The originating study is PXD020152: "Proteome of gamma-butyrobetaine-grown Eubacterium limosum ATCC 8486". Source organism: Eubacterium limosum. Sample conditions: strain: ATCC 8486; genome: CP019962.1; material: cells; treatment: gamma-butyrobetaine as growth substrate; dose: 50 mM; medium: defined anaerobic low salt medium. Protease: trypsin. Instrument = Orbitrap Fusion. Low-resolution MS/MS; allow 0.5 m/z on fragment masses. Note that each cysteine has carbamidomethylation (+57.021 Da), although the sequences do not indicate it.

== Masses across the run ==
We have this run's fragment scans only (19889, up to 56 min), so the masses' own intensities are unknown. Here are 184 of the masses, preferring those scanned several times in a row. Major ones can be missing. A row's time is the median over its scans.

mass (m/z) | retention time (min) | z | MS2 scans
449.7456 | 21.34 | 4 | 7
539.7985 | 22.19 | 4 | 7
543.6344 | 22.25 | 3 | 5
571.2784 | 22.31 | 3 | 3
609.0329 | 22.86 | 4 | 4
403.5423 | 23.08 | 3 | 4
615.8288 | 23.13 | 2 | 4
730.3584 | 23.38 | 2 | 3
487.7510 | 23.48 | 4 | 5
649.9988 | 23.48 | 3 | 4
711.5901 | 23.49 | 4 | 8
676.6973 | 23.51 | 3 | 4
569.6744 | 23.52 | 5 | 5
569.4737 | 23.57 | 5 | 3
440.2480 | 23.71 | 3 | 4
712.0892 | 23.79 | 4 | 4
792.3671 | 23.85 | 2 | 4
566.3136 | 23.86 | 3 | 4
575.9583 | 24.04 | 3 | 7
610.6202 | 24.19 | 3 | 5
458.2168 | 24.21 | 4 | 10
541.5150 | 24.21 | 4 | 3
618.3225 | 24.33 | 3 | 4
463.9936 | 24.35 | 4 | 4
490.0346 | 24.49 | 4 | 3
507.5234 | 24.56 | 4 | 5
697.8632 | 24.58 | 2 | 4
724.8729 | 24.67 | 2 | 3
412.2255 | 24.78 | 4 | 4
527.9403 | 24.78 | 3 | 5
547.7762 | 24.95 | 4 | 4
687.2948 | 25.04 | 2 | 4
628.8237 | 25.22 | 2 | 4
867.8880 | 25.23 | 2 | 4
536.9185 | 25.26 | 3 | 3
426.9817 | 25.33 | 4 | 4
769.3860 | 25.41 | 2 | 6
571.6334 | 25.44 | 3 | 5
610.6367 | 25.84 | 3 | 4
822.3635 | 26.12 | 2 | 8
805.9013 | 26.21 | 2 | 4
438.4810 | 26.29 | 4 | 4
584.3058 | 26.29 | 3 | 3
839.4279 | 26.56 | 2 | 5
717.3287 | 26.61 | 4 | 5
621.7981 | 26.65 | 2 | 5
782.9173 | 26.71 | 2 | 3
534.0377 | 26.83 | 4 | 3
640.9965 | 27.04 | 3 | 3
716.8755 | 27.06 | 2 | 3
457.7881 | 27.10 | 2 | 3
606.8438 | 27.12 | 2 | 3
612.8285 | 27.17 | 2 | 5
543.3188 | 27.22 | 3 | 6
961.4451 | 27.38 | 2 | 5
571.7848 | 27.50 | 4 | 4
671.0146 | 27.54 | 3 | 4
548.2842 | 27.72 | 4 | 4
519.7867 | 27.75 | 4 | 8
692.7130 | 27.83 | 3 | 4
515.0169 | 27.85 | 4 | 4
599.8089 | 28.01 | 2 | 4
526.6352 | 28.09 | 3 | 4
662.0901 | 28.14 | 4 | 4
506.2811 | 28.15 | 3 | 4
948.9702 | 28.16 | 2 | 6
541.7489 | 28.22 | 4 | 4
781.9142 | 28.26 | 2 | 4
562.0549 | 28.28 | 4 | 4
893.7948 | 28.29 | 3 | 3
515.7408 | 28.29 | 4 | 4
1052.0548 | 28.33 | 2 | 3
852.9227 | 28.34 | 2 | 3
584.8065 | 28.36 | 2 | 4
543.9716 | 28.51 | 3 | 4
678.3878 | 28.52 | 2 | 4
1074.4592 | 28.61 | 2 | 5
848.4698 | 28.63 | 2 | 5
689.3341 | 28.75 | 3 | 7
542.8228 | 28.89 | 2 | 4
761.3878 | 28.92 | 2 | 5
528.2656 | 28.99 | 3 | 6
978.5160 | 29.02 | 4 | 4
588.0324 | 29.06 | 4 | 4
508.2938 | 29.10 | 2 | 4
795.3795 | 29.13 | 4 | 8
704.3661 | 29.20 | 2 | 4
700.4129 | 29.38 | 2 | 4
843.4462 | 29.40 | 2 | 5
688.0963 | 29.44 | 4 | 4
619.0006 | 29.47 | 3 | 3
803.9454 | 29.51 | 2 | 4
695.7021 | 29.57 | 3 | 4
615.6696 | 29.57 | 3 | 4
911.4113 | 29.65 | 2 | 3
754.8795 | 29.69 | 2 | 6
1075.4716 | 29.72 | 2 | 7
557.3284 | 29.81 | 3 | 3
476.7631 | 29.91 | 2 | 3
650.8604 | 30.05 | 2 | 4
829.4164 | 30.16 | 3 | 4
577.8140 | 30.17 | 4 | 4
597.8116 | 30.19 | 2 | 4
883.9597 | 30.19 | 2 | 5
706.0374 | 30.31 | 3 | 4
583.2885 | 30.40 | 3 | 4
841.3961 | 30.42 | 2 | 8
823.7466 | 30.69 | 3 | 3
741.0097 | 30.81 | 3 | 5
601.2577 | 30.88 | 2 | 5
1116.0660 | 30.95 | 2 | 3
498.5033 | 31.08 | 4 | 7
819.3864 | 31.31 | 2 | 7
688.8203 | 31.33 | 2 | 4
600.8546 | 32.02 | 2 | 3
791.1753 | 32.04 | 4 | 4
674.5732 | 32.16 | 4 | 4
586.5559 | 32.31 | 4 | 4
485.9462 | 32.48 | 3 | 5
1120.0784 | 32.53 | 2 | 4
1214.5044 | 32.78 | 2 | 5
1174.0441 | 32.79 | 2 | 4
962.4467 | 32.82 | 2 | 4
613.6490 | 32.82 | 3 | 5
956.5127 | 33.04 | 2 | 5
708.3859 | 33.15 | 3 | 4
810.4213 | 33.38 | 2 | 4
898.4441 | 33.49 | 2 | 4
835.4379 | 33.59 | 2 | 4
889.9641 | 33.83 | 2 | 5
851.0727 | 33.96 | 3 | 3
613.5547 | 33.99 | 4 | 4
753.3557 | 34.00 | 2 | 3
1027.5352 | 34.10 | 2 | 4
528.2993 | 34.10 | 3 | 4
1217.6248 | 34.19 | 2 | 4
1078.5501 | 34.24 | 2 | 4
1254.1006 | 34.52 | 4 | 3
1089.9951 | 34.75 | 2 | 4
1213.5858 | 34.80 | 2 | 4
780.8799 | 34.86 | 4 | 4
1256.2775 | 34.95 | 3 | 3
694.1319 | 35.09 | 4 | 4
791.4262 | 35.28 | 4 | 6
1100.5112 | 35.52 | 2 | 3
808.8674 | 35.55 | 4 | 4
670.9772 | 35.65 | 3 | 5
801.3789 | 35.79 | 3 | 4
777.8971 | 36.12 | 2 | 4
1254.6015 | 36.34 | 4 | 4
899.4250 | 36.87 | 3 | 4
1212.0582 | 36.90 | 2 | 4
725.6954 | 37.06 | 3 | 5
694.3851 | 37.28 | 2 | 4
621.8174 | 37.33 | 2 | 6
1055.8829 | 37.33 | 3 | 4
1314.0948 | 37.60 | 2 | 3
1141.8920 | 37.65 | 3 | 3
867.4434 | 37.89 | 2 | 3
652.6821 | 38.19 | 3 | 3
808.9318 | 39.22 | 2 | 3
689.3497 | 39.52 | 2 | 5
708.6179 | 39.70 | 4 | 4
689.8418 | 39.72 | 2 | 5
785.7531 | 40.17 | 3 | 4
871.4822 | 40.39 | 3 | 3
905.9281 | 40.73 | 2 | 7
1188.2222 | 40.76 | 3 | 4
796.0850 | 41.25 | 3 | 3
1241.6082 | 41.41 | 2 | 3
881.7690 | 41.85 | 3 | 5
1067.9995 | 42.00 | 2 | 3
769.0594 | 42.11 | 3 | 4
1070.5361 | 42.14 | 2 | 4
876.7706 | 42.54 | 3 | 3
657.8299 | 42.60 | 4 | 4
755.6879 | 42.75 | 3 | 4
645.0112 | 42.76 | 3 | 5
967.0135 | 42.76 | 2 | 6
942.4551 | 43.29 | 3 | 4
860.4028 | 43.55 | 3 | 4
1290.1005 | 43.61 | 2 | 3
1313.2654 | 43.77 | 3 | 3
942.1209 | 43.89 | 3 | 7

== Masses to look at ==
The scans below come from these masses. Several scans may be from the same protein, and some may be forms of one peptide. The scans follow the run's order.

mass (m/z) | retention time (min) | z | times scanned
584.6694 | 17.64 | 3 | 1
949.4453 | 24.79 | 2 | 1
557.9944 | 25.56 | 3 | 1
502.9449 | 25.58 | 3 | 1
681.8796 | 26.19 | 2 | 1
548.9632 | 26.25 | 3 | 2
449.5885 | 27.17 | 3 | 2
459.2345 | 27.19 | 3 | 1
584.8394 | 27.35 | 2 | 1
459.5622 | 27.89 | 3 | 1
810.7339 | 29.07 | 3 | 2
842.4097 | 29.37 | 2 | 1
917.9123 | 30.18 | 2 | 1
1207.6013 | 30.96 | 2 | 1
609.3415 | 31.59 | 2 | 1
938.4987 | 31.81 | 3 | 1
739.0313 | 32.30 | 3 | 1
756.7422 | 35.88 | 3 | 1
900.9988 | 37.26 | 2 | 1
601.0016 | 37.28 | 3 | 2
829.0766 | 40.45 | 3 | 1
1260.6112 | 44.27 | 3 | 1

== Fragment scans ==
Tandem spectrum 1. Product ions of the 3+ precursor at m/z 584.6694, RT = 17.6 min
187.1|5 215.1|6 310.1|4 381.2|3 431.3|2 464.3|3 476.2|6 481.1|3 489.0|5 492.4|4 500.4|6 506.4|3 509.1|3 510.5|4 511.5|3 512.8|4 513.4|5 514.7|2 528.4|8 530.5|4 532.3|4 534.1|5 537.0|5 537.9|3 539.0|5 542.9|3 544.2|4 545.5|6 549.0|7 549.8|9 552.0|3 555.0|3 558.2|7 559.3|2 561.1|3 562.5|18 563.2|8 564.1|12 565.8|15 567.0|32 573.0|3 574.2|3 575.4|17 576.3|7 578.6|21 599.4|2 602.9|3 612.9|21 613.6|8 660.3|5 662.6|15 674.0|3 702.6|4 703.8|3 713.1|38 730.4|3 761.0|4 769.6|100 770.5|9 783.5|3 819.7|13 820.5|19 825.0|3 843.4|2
Matched peaks: y(10) 2+ = 562.5, y(11) 2+ = 612.9, y(12) 2+ = 662.6, y(13) 2+ = 713.1, y(14) 2+ = 769.6, y(15) 2+ = 819.7, b(2) = 215.1, b(5) = 528.4, a(2) = 187.1, precursor-H2O 3+ = 578.6
Sequence: ITITVTGDEHILAQIK (confidence 99%)
Protein: Acetolactate synthase small subunit (ilvN, A0AAC9QUD6)

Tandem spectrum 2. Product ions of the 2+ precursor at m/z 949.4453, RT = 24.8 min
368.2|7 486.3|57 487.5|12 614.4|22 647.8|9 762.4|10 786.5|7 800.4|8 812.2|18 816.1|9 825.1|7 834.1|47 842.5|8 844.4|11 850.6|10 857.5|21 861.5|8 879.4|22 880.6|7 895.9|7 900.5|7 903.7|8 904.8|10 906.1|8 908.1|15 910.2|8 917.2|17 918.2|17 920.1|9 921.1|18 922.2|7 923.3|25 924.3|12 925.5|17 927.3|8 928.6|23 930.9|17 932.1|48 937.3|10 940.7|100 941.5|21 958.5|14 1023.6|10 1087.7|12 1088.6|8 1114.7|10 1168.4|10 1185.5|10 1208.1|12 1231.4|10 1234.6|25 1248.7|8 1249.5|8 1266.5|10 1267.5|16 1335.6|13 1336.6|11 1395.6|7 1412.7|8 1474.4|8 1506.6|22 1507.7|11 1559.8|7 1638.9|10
Matched peaks: y(4) = 486.3, y(5) = 614.4, y(7) = 800.4, y(8) = 857.5, y(9) = 958.5, y(10) = 1087.7, y(11) = 1234.6, y(12) = 1335.6, y(14) = 1506.6, y(15) 2+ = 834.1, b(11) = 1185.5, b(13) = 1412.7, y(15)-H2O 2+ = 825.1, b(8)-NH3 = 923.3, b(11)-NH3 = 1168.4, b(12)-H2O = 1266.5, b(12)-NH3 = 1267.5, b(13)-NH3 = 1395.6, precursor-H2O 2+ = 940.7, y(4) isotope = 487.5, b(8)-NH3 isotope = 924.3, y(10) isotope = 1088.6, y(12) isotope = 1336.6, y(14) isotope = 1507.7
Sequence: CACGNTFETGSVKPELK (confidence 99%)
Protein: Large ribosomal subunit protein bL31 (rpmE, A0A0U3ECH4)

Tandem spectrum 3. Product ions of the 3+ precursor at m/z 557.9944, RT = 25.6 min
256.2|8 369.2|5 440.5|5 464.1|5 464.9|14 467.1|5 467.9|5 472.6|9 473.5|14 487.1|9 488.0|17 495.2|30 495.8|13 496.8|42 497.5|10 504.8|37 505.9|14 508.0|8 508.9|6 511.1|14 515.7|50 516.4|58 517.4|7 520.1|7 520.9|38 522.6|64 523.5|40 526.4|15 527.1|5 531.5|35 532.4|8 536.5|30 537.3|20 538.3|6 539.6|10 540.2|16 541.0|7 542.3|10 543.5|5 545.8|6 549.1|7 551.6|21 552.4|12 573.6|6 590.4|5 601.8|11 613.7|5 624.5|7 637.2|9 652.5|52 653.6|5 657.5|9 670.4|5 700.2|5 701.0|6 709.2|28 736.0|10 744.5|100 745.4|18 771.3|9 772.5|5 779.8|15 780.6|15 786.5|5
Matched peaks: y(9) 2+ = 495.2, y(12) 2+ = 652.5, y(13) 2+ = 709.2, y(14) 2+ = 744.5, y(14) 3+ = 496.8, y(15) 2+ = 779.8, b(3) = 256.2, b(4) = 369.2
Sequence: IAALGEKIEATVKSNK (confidence 90%)
Protein: Carbon monoxide dehydrogenase (B2M23_08405, A0AAC9W347)

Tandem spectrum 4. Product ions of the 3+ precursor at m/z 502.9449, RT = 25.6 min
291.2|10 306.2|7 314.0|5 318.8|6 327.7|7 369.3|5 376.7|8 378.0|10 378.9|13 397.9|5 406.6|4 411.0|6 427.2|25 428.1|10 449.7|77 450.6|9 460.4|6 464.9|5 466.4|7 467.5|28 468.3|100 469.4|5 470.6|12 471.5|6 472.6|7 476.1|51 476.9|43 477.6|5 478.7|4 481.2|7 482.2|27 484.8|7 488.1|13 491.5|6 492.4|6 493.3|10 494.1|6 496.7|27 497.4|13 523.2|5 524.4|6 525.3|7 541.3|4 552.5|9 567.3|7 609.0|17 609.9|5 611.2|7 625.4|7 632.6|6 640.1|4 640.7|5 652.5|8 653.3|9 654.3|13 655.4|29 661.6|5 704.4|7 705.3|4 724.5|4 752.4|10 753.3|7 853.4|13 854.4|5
Matched peaks: y(3) = 291.2, y(5) = 567.3, y(7) = 752.4, y(7) 2+ = 376.7, y(8) = 853.4, y(8) 2+ = 427.2, b(5) = 541.3, b(6) = 654.3, b(7) 2+ = 378.0, b(9) 2+ = 470.6, b(10) 2+ = 552.5, b(11) 2+ = 609.0, b(12) 2+ = 652.5, y(8) isotope = 854.4
Sequence: KVPESITGQYLSGK (confidence 99%)
Protein: UvrABC system protein A (uvrA, A0A6N3D3I6)

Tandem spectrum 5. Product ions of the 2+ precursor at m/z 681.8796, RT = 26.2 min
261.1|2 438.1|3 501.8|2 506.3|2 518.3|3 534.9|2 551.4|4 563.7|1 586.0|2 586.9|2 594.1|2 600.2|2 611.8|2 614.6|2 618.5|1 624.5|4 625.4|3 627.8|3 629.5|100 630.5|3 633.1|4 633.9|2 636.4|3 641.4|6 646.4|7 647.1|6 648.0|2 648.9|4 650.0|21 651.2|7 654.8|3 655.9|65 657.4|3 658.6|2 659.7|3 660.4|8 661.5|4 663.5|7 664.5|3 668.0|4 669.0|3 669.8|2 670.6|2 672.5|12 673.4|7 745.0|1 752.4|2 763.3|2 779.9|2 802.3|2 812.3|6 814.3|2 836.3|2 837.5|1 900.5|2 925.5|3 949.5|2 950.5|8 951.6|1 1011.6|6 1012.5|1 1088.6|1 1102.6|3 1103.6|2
Matched peaks: y(3) = 438.1, y(5) = 650.0, y(6) = 763.3, y(9) = 1102.6, b(7) = 812.3, b(8) = 925.5, precursor-H2O 2+ = 672.5, y(5) isotope = 651.2, y(9) isotope = 1103.6
Sequence: M(ox)LTTHLVLYQK (confidence 90%)
Protein: Carbon monoxide dehydrogenase (B2M23_08405, A0AAC9W347)

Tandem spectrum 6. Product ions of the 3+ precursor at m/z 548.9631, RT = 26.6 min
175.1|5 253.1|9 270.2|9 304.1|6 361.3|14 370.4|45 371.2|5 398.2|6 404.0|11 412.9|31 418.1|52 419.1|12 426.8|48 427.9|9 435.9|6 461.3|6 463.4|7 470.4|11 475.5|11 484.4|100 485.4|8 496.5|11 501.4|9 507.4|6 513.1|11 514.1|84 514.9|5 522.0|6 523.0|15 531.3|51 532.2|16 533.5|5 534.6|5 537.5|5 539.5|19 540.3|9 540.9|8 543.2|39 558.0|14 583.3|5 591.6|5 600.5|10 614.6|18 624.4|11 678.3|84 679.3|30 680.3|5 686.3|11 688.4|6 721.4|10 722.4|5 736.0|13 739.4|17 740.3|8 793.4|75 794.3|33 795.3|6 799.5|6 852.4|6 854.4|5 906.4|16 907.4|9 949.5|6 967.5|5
Matched peaks: y(1) = 175.1, y(2) = 304.1, y(3) = 418.1, y(4) = 531.3, y(5) = 678.3, y(6) = 793.4, y(7) = 906.4, y(11) 2+ = 688.4, b(2) = 270.2, b(3) = 398.2, b(6) = 739.4, b(6) 2+ = 370.4, b(7) = 852.4, b(7) 2+ = 426.8, b(8) = 967.5, b(8) 2+ = 484.4, b(9) 2+ = 558.0, b(10) 2+ = 614.6, b(12) 2+ = 736.0, b(2)-NH3 = 253.1, b(6)-H2O = 721.4, b(6)-H2O 2+ = 361.3, b(8)-H2O = 949.5, y(10) 2+ or b(5) = 624.4, precursor-H2O 3+ = 543.2, y(3) isotope = 419.1, y(4) isotope = 532.2, y(5) isotope = 679.3, b(6)-H2O isotope = 722.4, b(6) isotope = 740.3, y(6) isotope = 794.3, y(7) isotope = 907.4
Sequence: IRKPEDIDFLNER (confidence 99%)
Protein: Carbon monoxide dehydrogenase (B2M23_08405, A0AAC9W347)

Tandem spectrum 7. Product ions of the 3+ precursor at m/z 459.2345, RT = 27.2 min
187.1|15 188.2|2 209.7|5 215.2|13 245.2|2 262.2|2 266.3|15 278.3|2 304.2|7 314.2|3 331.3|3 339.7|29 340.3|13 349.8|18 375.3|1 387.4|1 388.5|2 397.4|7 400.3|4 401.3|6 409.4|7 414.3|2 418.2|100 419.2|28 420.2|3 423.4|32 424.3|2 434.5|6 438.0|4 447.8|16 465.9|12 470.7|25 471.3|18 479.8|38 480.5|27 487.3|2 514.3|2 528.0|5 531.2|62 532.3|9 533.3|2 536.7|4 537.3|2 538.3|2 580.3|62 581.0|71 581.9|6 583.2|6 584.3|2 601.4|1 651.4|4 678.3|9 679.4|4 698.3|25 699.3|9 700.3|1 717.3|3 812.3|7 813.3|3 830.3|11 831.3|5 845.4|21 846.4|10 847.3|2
Against scan 6, the neutral mass is about 269.19 Da lighter. The peaks in common include that scan's y(2), y(3), y(4) and y(5). Moved by the same mass, divided by the ion's charge: that scan's b(7) to 583.2 (b(5) here), b(8) to 698.3 (b(6) here), b(8) 2+ to 349.8 (b(6) 2+ here), b(9) 2+ to 423.4 (b(7) 2+ here), b(10) 2+ to 479.8 (b(8) 2+ here).
Matched peaks: y(2) = 304.2, y(3) = 418.2, y(3) 2+ = 209.7, y(4) = 531.2, y(4) 2+ = 266.3, y(5) = 678.3, y(5) 2+ = 339.7, y(6) 2+ = 397.4, b(5) = 583.2, b(6) = 698.3, b(6) 2+ = 349.8, b(7) = 845.4, b(7) 2+ = 423.4, b(8) 2+ = 479.8, b(9) 2+ = 536.7, b(8)-H2O 2+ = 470.7, y(3) isotope = 419.2, y(4) isotope = 532.3, b(5) isotope = 584.3, y(5) isotope = 679.4, b(6) isotope = 699.3, b(7) isotope = 846.4
Sequence: KPEDIDFLNER (confidence 99%)
Protein: Carbon monoxide dehydrogenase (B2M23_08405, A0AAC9W347)

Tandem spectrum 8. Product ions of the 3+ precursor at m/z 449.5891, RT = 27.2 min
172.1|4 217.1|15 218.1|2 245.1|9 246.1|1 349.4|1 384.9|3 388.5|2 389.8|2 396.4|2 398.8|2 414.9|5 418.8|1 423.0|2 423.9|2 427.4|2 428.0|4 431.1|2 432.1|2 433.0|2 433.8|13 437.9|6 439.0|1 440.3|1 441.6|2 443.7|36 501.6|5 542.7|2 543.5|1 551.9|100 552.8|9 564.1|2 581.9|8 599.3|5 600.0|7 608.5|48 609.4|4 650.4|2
Matched peaks: y(5) = 650.4, y(8) 2+ = 501.6, y(9) 2+ = 551.9, y(10) 2+ = 608.5, b(2) = 245.1, b(7) 2+ = 398.8, a(2) = 217.1, precursor-H2O 3+ = 443.7
Sequence: MLTTHLVLYQK (confidence 99%)
Protein: Carbon monoxide dehydrogenase (B2M23_08405, A0AAC9W347)

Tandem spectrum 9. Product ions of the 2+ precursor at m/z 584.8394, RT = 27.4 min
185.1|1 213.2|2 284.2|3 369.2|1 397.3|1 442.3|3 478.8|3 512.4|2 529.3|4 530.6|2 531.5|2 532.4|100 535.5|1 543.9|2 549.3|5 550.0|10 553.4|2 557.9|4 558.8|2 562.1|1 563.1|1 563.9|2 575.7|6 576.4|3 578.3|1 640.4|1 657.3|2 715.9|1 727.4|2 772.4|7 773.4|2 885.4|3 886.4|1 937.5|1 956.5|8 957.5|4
Matched peaks: y(4) = 442.3, y(5) = 529.3, y(7) = 772.4, y(8) = 885.4, y(9) = 956.5, y(9) 2+ = 478.8, b(2) = 213.2, b(3) = 284.2, b(4) = 397.3, b(7) = 727.4, b(9) = 937.5, y(7) isotope = 773.4, y(8) isotope = 886.4, y(9) isotope = 957.5
Sequence: VIAIDQSPIGR (confidence 99%)
Protein: UvrABC system protein A (uvrA, A0A6N3D3I6)

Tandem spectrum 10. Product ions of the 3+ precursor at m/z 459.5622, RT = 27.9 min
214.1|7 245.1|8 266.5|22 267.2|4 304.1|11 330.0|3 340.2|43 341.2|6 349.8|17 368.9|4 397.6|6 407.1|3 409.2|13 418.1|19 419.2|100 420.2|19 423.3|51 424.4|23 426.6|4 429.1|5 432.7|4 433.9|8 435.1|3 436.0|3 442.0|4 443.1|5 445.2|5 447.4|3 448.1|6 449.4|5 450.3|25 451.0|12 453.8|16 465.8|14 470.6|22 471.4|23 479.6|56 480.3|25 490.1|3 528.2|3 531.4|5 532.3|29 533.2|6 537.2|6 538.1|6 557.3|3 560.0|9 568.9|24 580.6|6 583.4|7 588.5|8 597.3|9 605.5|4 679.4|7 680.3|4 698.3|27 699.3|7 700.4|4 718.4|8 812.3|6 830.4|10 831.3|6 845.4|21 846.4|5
Relative to scan 7, the neutral mass is about 0.98 Da heavier. Recurring here: scan 7's b(5), b(6), b(6) 2+, b(7), b(7) 2+, b(8) 2+, y(2) and y(6) 2+.
Matched peaks: y(2) = 304.1, y(3) = 419.2, y(4) = 532.3, y(5) = 679.4, y(5) 2+ = 340.2, y(6) 2+ = 397.6, b(5) = 583.4, b(6) = 698.3, b(6) 2+ = 349.8, b(7) = 845.4, b(7) 2+ = 423.3, b(8) 2+ = 479.6, precursor-H2O 3+ = 453.8, y(3) isotope = 420.2, y(4) isotope = 533.2, b(6) isotope = 699.3, b(7) isotope = 846.4
Sequence: KPEDIDFLN(deam)ER (confidence 98%)
Protein: Carbon monoxide dehydrogenase (B2M23_08405, A0AAC9W347)

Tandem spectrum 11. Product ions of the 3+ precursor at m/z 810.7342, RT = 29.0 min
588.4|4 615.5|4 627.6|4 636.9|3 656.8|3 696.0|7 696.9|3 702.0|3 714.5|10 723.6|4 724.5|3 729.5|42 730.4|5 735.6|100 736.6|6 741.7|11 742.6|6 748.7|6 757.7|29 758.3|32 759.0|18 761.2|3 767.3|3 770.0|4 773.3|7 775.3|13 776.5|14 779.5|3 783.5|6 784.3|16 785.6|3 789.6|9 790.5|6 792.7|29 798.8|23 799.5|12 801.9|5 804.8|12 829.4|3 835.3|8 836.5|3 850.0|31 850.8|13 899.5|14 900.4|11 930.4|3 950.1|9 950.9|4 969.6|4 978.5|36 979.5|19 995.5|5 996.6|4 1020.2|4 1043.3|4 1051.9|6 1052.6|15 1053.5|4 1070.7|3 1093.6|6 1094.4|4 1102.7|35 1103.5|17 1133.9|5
Matched peaks: y(8) = 995.5, y(14) 2+ = 741.7, y(15) 2+ = 792.7, y(16) 2+ = 850.0, y(17) 2+ = 899.5, y(18) 2+ = 950.1, y(19) 2+ = 978.5, y(21) 2+ = 1102.7, y(21) 3+ = 735.6, b(16) 2+ = 798.8, b(7)-H2O = 714.5, b(8)-H2O = 829.4, b(16)-H2O 2+ = 789.6, precursor-H2O 3+ = 804.8, y(8) isotope = 996.6
Sequence: LLTM(ox)GTVDTGGGGCVCPEHVLLK (confidence 99%)
Protein: Carbon monoxide dehydrogenase (B2M23_08405, A0AAC9W347)

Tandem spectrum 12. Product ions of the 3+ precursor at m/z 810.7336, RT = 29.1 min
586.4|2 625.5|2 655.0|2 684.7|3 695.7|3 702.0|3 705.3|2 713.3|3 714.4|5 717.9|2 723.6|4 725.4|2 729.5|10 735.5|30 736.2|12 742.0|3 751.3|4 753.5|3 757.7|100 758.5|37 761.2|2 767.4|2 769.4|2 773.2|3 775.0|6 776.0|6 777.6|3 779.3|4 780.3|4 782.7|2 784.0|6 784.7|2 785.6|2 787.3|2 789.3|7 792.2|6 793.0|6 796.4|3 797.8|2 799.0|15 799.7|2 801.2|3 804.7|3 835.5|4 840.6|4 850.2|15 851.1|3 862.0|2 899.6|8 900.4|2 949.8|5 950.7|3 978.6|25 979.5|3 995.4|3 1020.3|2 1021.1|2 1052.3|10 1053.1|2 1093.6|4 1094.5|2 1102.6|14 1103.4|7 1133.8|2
The same precursor as scan 11 and at about the same time. Recurring here: scan 11's y(8), y(16) 2+, y(19) 2+, y(21) 2+ and y(21) 3+.
Matched peaks: y(7) = 835.5, y(8) = 995.4, y(16) 2+ = 850.2, y(19) 2+ = 978.6, y(20) 2+ = 1052.3, y(21) 2+ = 1102.6, y(21) 3+ = 735.5, y(21)-H2O 3+ = 729.5
Sequence: LLTM(ox)GTVDTGGGGCVCPEHVLLK (confidence 99%)
Protein: Carbon monoxide dehydrogenase (B2M23_08405, A0AAC9W347)

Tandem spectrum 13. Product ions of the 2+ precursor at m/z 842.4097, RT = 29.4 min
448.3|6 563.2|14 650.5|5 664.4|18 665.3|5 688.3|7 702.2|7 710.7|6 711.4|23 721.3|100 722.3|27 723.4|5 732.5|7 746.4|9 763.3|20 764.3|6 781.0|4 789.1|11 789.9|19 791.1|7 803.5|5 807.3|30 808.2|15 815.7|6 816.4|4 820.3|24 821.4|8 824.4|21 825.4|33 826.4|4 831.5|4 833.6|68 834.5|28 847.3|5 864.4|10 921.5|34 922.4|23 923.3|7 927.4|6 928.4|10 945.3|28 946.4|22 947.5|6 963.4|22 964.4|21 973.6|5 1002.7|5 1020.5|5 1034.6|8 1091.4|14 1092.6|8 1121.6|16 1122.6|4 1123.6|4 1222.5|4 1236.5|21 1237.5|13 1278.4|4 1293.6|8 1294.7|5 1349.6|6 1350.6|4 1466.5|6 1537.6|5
Matched peaks: y(6) = 664.4, y(7) = 721.3, y(8) = 820.3, y(9) = 921.5, y(10) = 1034.6, y(11) = 1121.6, y(12) = 1236.5, y(13) = 1349.6, y(14) 2+ = 732.5, b(4) = 448.3, b(7) = 763.3, b(8) = 864.4, b(9) = 963.4, b(10) = 1020.5, b(12) = 1222.5, b(14) = 1466.5, b(15) = 1537.6, b(7)-NH3 = 746.4, b(8)-NH3 = 847.3, b(9)-H2O = 945.3, y(5) or b(5) = 563.2, precursor-H2O 2+ = 833.6, y(6) isotope = 665.3, y(7) isotope = 722.3, b(7) isotope = 764.3, y(8) isotope = 821.4, y(9) isotope = 922.4, y(11) isotope = 1122.6, y(12) isotope = 1237.5, y(13) isotope = 1350.6
Sequence: GYNIDSLTVGTTEDAK (confidence 99%)
Protein: Acetolactate synthase small subunit (ilvN, A0AAC9QUD6)

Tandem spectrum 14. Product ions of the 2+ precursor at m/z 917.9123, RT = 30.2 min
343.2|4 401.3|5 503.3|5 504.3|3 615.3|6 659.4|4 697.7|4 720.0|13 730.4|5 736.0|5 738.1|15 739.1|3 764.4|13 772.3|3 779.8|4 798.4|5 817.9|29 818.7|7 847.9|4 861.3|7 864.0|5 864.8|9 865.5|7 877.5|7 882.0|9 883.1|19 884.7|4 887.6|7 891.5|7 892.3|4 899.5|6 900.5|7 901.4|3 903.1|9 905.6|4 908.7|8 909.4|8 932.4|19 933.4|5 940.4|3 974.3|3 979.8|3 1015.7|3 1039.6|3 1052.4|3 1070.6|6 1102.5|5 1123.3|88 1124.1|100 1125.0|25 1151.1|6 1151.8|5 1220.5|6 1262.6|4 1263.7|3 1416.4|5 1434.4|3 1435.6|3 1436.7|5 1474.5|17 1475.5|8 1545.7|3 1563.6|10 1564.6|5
Matched peaks: y(3) = 401.3, y(5) = 615.3, y(6) = 730.4, y(7) = 861.3, y(8) = 932.4, y(10) = 1102.5, y(11) = 1262.6, y(13) = 1474.5, y(13) 2+ = 738.1, y(14) 2+ = 817.9, b(8) = 903.1, b(9) = 974.3, b(11) = 1220.5, b(13) = 1434.4, b(14) = 1563.6, b(7)-H2O = 772.3, b(13)-H2O = 1416.4, b(14)-H2O = 1545.7, precursor-H2O 2+ = 908.7, y(8) isotope = 933.4, y(11) isotope = 1263.7, b(13) isotope = 1435.6, y(13) isotope = 1475.5, b(14) isotope = 1564.6
Sequence: LSCPDCGIAMDTLEPR (confidence 99%)
Protein: UvrABC system protein A (uvrA, A0A6N3D3I6)

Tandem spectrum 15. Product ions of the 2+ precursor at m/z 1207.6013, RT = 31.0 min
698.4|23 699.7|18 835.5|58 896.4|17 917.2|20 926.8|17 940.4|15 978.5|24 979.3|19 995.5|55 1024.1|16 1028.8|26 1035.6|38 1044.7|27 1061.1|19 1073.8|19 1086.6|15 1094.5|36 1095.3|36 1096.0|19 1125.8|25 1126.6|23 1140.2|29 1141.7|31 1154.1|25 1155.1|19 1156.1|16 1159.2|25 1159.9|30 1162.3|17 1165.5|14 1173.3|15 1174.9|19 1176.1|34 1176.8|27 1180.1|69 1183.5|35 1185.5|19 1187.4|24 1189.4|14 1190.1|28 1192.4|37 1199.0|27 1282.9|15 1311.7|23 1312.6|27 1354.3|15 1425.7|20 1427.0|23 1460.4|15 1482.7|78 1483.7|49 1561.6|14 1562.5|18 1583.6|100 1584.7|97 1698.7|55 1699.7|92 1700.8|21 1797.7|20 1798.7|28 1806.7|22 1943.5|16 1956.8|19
Matched peaks: y(7) = 835.5, y(8) = 995.5, y(9) = 1094.5, y(11) = 1311.7, y(13) = 1425.7, y(14) = 1482.7, y(15) = 1583.6, y(16) = 1698.7, y(17) = 1797.7, b(7)-H2O = 698.4, b(16)-H2O = 1561.6, y(8)-NH3 or y(19) 2+ = 978.5, y(14) isotope = 1483.7, y(15) isotope = 1584.7
Sequence: LLTMGTVDTGGGGCVCPEHVLLK (confidence 90%)
Protein: Carbon monoxide dehydrogenase (B2M23_08405, A0AAC9W347)

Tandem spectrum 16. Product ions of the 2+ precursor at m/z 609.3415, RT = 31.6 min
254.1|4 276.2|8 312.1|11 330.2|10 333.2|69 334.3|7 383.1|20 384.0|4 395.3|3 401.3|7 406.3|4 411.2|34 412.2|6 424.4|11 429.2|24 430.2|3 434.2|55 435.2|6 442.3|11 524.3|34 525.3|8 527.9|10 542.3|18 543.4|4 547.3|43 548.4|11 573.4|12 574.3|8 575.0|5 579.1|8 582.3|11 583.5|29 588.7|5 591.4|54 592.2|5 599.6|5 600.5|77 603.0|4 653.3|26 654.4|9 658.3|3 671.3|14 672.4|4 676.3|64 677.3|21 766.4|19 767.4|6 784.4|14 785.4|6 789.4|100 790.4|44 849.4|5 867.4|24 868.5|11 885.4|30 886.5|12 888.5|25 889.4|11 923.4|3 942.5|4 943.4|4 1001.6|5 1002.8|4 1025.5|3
Matched peaks: y(2) = 276.2, y(3) = 333.2, y(4) = 434.2, y(5) = 547.3, y(6) = 676.3, y(7) = 789.4, y(7) 2+ = 395.3, y(8) = 888.5, y(9) = 1001.6, b(3) = 330.2, b(4) = 429.2, b(5) = 542.3, b(6) = 671.3, b(7) = 784.4, b(8) = 885.4, b(9) = 942.5, y(6)-H2O = 658.3, b(3)-H2O = 312.1, b(4)-H2O = 411.2, b(5)-H2O = 524.3, b(6)-H2O = 653.3, b(7)-H2O = 766.4, b(8)-H2O = 867.4, b(10)-H2O = 1025.5, a(4) = 401.3, precursor-H2O 2+ = 600.5, b(4)-H2O isotope = 412.2, b(4) isotope = 430.2, y(4) isotope = 435.2, b(5)-H2O isotope = 525.3, b(5) isotope = 543.4, y(5) isotope = 548.4, b(6)-H2O isotope = 654.4, b(6) isotope = 672.4, y(6) isotope = 677.3, b(7) isotope = 785.4, y(7) isotope = 790.4, b(8)-H2O isotope = 868.5, b(8) isotope = 886.5, y(8) isotope = 889.4
Sequence: ESLVLEITGTR (confidence 99%)
Protein: Acetolactate synthase small subunit (ilvN, A0AAC9QUD6)

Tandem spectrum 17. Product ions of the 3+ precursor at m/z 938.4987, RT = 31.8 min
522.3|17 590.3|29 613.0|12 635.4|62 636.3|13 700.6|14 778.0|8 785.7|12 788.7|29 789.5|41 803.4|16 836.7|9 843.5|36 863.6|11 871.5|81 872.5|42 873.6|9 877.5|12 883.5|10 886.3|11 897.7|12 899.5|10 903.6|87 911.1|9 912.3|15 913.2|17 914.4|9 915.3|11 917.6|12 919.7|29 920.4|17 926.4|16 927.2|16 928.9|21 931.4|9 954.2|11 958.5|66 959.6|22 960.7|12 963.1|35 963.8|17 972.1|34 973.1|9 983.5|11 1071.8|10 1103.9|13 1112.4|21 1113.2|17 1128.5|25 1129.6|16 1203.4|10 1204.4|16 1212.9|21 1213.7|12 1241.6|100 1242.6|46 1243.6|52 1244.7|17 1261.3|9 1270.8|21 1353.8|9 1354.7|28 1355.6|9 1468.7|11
Matched peaks: y(5) = 590.3, y(8) = 871.5, y(9) = 958.5, y(11) = 1128.5, y(12) = 1243.6, y(16) 2+ = 836.7, b(7) = 803.4, b(8) = 931.4, b(11) = 1241.6, b(15) 2+ = 843.5, b(17) 2+ = 928.9, b(18) 2+ = 972.1, b(18)-H2O 2+ = 963.1, b(23) 2+ or y(23) 2+ = 1212.9, y(8) isotope = 872.5, y(9) isotope = 959.6, y(11) isotope = 1129.6, b(11) isotope = 1242.6, y(12) isotope = 1244.7
Sequence: QFLGQTQKPNVESIDGLSPAISIDQK (confidence 90%)
Protein: UvrABC system protein A (uvrA, A0A6N3D3I6)

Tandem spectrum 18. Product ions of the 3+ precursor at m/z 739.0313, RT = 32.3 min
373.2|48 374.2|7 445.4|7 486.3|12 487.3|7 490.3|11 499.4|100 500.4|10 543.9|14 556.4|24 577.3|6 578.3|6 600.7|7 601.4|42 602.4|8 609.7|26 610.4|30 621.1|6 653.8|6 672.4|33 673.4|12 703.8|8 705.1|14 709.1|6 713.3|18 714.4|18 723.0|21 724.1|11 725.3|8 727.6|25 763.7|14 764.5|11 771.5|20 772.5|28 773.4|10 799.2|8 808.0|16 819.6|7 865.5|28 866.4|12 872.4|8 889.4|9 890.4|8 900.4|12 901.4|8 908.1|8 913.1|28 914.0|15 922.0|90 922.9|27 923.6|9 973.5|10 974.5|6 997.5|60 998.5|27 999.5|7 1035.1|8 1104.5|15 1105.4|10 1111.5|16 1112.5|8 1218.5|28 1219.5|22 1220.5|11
Matched peaks: y(3) = 373.2, y(4) = 486.3, y(5) = 601.4, y(6) = 672.4, y(7) = 771.5, y(8) = 900.4, y(9) = 997.5, y(9) 2+ = 499.4, y(10) = 1111.5, y(10) 2+ = 556.4, y(14) 2+ = 819.6, b(6) = 578.3, b(8) = 872.4, b(9) = 973.5, b(10) = 1104.5, b(11) = 1218.5, b(11) 2+ = 609.7, b(13) 2+ = 723.0, b(14) 2+ = 772.5, b(15) 2+ = 808.0, b(16) 2+ = 865.5, b(17) 2+ = 922.0, b(10)-H2O 2+ = 543.9, b(11)-H2O 2+ = 600.7, b(17)-H2O 2+ = 913.1, y(3) isotope = 374.2, y(5) isotope = 602.4, y(6) isotope = 673.4, y(8) isotope = 901.4, b(9) isotope = 974.5, y(9) isotope = 998.5, b(10) isotope = 1105.4, y(10) isotope = 1112.5, b(11) isotope = 1219.5
Sequence: KGTYGAFFTMNPEVADIPEK (confidence 99%)
Protein: Carbon monoxide dehydrogenase (B2M23_08405, A0AAC9W347)

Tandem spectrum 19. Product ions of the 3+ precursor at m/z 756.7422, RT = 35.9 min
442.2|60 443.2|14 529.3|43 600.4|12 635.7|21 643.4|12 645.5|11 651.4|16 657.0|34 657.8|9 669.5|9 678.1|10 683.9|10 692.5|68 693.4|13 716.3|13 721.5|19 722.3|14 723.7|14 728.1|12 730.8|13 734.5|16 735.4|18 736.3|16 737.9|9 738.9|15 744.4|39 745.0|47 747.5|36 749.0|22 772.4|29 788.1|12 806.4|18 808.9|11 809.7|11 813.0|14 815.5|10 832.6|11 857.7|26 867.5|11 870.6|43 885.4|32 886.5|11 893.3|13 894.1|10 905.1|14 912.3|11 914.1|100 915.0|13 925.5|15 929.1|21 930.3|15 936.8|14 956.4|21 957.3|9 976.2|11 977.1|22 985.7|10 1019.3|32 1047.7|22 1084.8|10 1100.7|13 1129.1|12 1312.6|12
Relative to scan 9, the neutral mass is about 1099.54 Da heavier. The peaks in common include that scan's y(4), y(5), y(7), y(8) and y(9). Moved by the same mass: scan 9's b(2) to 1312.6 (b(12) here).
Matched peaks: y(4) = 442.2, y(5) = 529.3, y(7) = 772.4, y(8) = 885.4, y(9) = 956.4, b(7) = 744.4, b(11) 2+ = 600.4, b(12) = 1312.6, b(12) 2+ = 657.0, b(13) 2+ = 692.5, b(14) 2+ = 749.0, b(15) 2+ = 806.4, b(16) 2+ = 870.6, b(17) 2+ = 914.1, b(19) 2+ = 1019.3, b(20) 2+ = 1047.7, a(7) = 716.3, y(4) isotope = 443.2, y(8) isotope = 886.5, y(9) isotope = 957.3
Sequence: SIEGLDEIDKVIAIDQSPIGR (confidence 99%)
Protein: UvrABC system protein A (uvrA, A0A6N3D3I6)

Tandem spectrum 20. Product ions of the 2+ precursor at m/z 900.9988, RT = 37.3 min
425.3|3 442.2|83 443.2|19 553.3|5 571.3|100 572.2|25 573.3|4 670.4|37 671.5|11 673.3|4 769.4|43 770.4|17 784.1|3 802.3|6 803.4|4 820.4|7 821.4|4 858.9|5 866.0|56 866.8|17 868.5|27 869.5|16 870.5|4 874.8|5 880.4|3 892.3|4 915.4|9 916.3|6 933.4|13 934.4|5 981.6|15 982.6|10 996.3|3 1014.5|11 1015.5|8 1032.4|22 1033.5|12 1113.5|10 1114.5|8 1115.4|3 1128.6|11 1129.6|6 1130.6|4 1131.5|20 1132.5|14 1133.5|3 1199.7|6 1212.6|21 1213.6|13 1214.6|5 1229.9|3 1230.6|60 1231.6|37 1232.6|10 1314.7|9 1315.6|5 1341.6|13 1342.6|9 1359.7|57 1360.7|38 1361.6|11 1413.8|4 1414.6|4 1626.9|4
Matched peaks: y(4) = 442.2, y(5) = 571.3, y(6) = 670.4, y(7) = 769.4, y(8) = 868.5, y(9) = 981.6, y(10) = 1128.6, y(11) = 1199.7, y(12) = 1314.7, y(13) = 1413.8, b(8) = 673.3, b(9) = 820.4, b(10) = 933.4, b(11) = 1032.4, b(12) = 1131.5, b(13) = 1230.6, b(14) = 1359.7, b(17) = 1626.9, y(4)-NH3 = 425.3, y(5)-H2O = 553.3, b(9)-H2O = 802.3, b(10)-H2O = 915.4, b(11)-H2O = 1014.5, b(12)-H2O = 1113.5, b(13)-H2O = 1212.6, b(14)-H2O = 1341.6, y(4) isotope = 443.2, y(5) isotope = 572.2, y(6) isotope = 671.5, y(7) isotope = 770.4, b(9)-H2O isotope = 803.4, b(9) isotope = 821.4, y(8) isotope = 869.5, b(10)-H2O isotope = 916.3, b(10) isotope = 934.4, y(9) isotope = 982.6, b(11)-H2O isotope = 1015.5, b(11) isotope = 1033.5, b(12)-H2O isotope = 1114.5, y(10) isotope = 1129.6, b(12) isotope = 1132.5, b(13)-H2O isotope = 1213.6, b(13) isotope = 1231.6, y(12) isotope = 1315.6, b(14)-H2O isotope = 1342.6, b(14) isotope = 1360.7, y(13) isotope = 1414.6
Sequence: GTASAVDAFIVVVEPGIR (confidence 99%)
Protein: Carbon monoxide dehydrogenase (B2M23_08405, A0AAC9W347)

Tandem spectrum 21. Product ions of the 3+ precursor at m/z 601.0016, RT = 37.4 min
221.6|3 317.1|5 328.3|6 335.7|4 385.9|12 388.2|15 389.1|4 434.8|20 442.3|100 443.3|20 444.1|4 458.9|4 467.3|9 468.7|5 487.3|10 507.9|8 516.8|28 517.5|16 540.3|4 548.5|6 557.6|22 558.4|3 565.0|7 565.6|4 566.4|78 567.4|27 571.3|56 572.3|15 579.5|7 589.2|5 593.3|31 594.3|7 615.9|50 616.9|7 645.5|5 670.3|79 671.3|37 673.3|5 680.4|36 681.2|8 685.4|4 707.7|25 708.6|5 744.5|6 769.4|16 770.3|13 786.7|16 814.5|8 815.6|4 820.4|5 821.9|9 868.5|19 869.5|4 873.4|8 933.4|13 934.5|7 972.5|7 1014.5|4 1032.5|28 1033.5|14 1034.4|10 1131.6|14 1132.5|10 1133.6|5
The same neutral mass as scan 20, in a different charge state and at about the same time. The peaks in common include that scan's b(10), b(11), b(12), y(4), y(5), y(6), y(7) and y(8).
Matched peaks: y(4) = 442.3, y(4) 2+ = 221.6, y(5) = 571.3, y(6) = 670.3, y(6) 2+ = 335.7, y(7) = 769.4, y(8) = 868.5, y(8) 2+ = 434.8, y(10) 2+ = 565.0, y(13) 2+ = 707.7, y(15) 2+ = 786.7, y(16) 2+ = 821.9, b(4) = 317.1, b(5) = 388.2, b(6) = 487.3, b(8) = 673.3, b(9) = 820.4, b(10) = 933.4, b(10) 2+ = 467.3, b(11) = 1032.5, b(11) 2+ = 516.8, b(12) = 1131.6, b(12) 2+ = 566.4, b(13) 2+ = 615.9, b(14) 2+ = 680.4, b(11)-H2O = 1014.5, b(11)-H2O 2+ = 507.9, b(12)-H2O 2+ = 557.6, b(5) isotope = 389.1, y(4) isotope = 443.3, y(5) isotope = 572.3, y(6) isotope = 671.3, y(8) isotope = 869.5, b(10) isotope = 934.5, b(11) isotope = 1033.5, b(12) isotope = 1132.5
Sequence: GTASAVDAFIVVVEPGIR (confidence 99%)
Protein: Carbon monoxide dehydrogenase (B2M23_08405, A0AAC9W347)

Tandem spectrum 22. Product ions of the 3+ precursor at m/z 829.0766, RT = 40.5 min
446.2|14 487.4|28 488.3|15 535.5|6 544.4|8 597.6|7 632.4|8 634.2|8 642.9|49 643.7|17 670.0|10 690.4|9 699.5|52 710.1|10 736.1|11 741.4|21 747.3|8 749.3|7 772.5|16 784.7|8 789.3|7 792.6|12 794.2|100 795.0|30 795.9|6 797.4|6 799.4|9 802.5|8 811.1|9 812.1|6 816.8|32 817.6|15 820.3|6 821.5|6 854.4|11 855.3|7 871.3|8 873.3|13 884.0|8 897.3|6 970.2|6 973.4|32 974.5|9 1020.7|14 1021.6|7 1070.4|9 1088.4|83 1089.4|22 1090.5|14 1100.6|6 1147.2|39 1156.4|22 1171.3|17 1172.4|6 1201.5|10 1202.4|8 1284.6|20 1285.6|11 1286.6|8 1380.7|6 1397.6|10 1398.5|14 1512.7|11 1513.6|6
Matched peaks: y(4) = 446.2, y(5) = 632.4, y(6) = 747.3, y(8) = 973.4, y(8) 2+ = 487.4, y(9) = 1088.4, y(10) = 1201.5, y(14) 2+ = 816.8, y(15) 2+ = 873.3, b(7) = 741.4, b(8) = 854.4, b(12) = 1284.6, b(12) 2+ = 642.9, b(13) = 1397.6, b(13) 2+ = 699.5, b(14) = 1512.7, b(18) 2+ = 1020.7, b(21) 2+ = 1156.4, y(9)-H2O = 1070.4, b(13)-H2O 2+ = 690.4, b(21)-H2O 2+ = 1147.2, b(8) isotope = 855.3, y(8) isotope = 974.5, y(9) isotope = 1089.4, y(10) isotope = 1202.4, b(12) isotope = 1285.6, b(14) isotope = 1513.6
Sequence: QVDADIVLSDDLIDPEDWGTIR (confidence 90%)
Protein: SbsA Ig-like domain-containing protein (B2M23_09870, A0AAC9QUJ0)

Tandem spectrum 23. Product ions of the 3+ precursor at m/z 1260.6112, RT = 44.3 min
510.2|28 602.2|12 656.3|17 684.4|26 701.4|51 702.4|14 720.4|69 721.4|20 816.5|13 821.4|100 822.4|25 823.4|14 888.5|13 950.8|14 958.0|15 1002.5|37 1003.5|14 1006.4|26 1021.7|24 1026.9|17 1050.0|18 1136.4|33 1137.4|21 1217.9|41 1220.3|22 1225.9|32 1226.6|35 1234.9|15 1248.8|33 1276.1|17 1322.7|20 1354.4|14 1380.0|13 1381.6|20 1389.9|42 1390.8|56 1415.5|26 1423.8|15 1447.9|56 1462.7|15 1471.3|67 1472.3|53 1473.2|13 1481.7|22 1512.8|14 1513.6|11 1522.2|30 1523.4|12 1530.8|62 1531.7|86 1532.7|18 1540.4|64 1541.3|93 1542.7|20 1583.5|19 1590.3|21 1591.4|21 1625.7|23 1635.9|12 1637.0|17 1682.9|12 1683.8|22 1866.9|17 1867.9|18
Matched peaks: y(4) = 510.2, y(6) = 720.4, y(7) = 821.4, y(26) 2+ = 1389.9, y(29) 2+ = 1540.4, y(31) 2+ = 1625.7, b(7) = 701.4, b(8) = 816.5, b(10) = 1002.5, b(15) = 1512.8, b(17) = 1682.9, b(19) = 1866.9, b(26) 2+ = 1322.7, b(28) 2+ = 1423.8, b(30) 2+ = 1530.8, b(32) 2+ = 1635.9, b(7)-NH3 = 684.4, b(29)-H2O 2+ = 1471.3, b(23) 2+ or y(10) = 1136.4, y(6) isotope = 721.4, y(7) isotope = 822.4, b(10) isotope = 1003.5, b(19) isotope = 1867.9
Sequence: GFNVLAVDADPDANLGLALGMSEEMIDSITPISEM(ox)K (confidence 90%)
Protein: Carbon monoxide dehydrogenase (B2M23_08405, A0AAC9W347)

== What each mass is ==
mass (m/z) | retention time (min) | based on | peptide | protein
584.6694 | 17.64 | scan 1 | ITITVTGDEHILAQIK | ilvN
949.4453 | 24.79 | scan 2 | CACGNTFETGSVKPELK | rpmE
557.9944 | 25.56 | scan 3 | IAALGEKIEATVKSNK | Carbon monoxide dehydrogenase (A0AAC9W347)
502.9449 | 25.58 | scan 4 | KVPESITGQYLSGK | uvrA
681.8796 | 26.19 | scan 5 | M(ox)LTTHLVLYQK | Carbon monoxide dehydrogenase (A0AAC9W347)
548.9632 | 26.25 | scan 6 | IRKPEDIDFLNER | Carbon monoxide dehydrogenase (A0AAC9W347)
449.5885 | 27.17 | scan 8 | MLTTHLVLYQK | Carbon monoxide dehydrogenase (A0AAC9W347)
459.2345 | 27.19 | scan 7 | KPEDIDFLNER | Carbon monoxide dehydrogenase (A0AAC9W347)
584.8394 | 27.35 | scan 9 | VIAIDQSPIGR | uvrA
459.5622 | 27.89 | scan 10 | KPEDIDFLN(deam)ER | Carbon monoxide dehydrogenase (A0AAC9W347)
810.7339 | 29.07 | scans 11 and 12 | LLTM(ox)GTVDTGGGGCVCPEHVLLK | Carbon monoxide dehydrogenase (A0AAC9W347)
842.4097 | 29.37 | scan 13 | GYNIDSLTVGTTEDAK | ilvN
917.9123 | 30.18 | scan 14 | LSCPDCGIAMDTLEPR | uvrA
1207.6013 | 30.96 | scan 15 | LLTMGTVDTGGGGCVCPEHVLLK | Carbon monoxide dehydrogenase (A0AAC9W347)
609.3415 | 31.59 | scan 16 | ESLVLEITGTR | ilvN
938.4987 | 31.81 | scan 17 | QFLGQTQKPNVESIDGLSPAISIDQK | uvrA
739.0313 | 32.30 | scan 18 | KGTYGAFFTMNPEVADIPEK | Carbon monoxide dehydrogenase (A0AAC9W347)
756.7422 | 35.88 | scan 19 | SIEGLDEIDKVIAIDQSPIGR | uvrA
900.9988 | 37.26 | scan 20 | GTASAVDAFIVVVEPGIR | Carbon monoxide dehydrogenase (A0AAC9W347)
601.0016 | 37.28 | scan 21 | GTASAVDAFIVVVEPGIR | Carbon monoxide dehydrogenase (A0AAC9W347)
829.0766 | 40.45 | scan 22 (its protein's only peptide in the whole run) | QVDADIVLSDDLIDPEDWGTIR | SbsA Ig-like domain-containing protein (A0AAC9QUJ0) (rests on one peptide)
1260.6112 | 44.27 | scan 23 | GFNVLAVDADPDANLGLALGMSEEMIDSITPISEM(ox)K | Carbon monoxide dehydrogenase (A0AAC9W347)

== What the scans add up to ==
- Scans 1, 13 and 16: 3 peptides of Acetolactate synthase small subunit (ilvN, A0AAC9QUD6). These scans cover residues 28-43, 47-62 and 119-129 of its 162 residues.
- Scans 3, 5, 6, 7, 8, 10, 11, 12, 15, 18, 20, 21 and 23: 8 peptides of Carbon monoxide dehydrogenase (B2M23_08405, A0AAC9W347). These scans cover residues 28-63, 74-93, 103-136, 153-170, 197-209 and 245-260 of its 260 residues.
- Scans 4, 9, 14, 17 and 19: 5 peptides of UvrABC system protein A (uvrA, A0A6N3D3I6). These scans cover residues 63-88, 248-263, 578-591 and 669-689 of its 941 residues.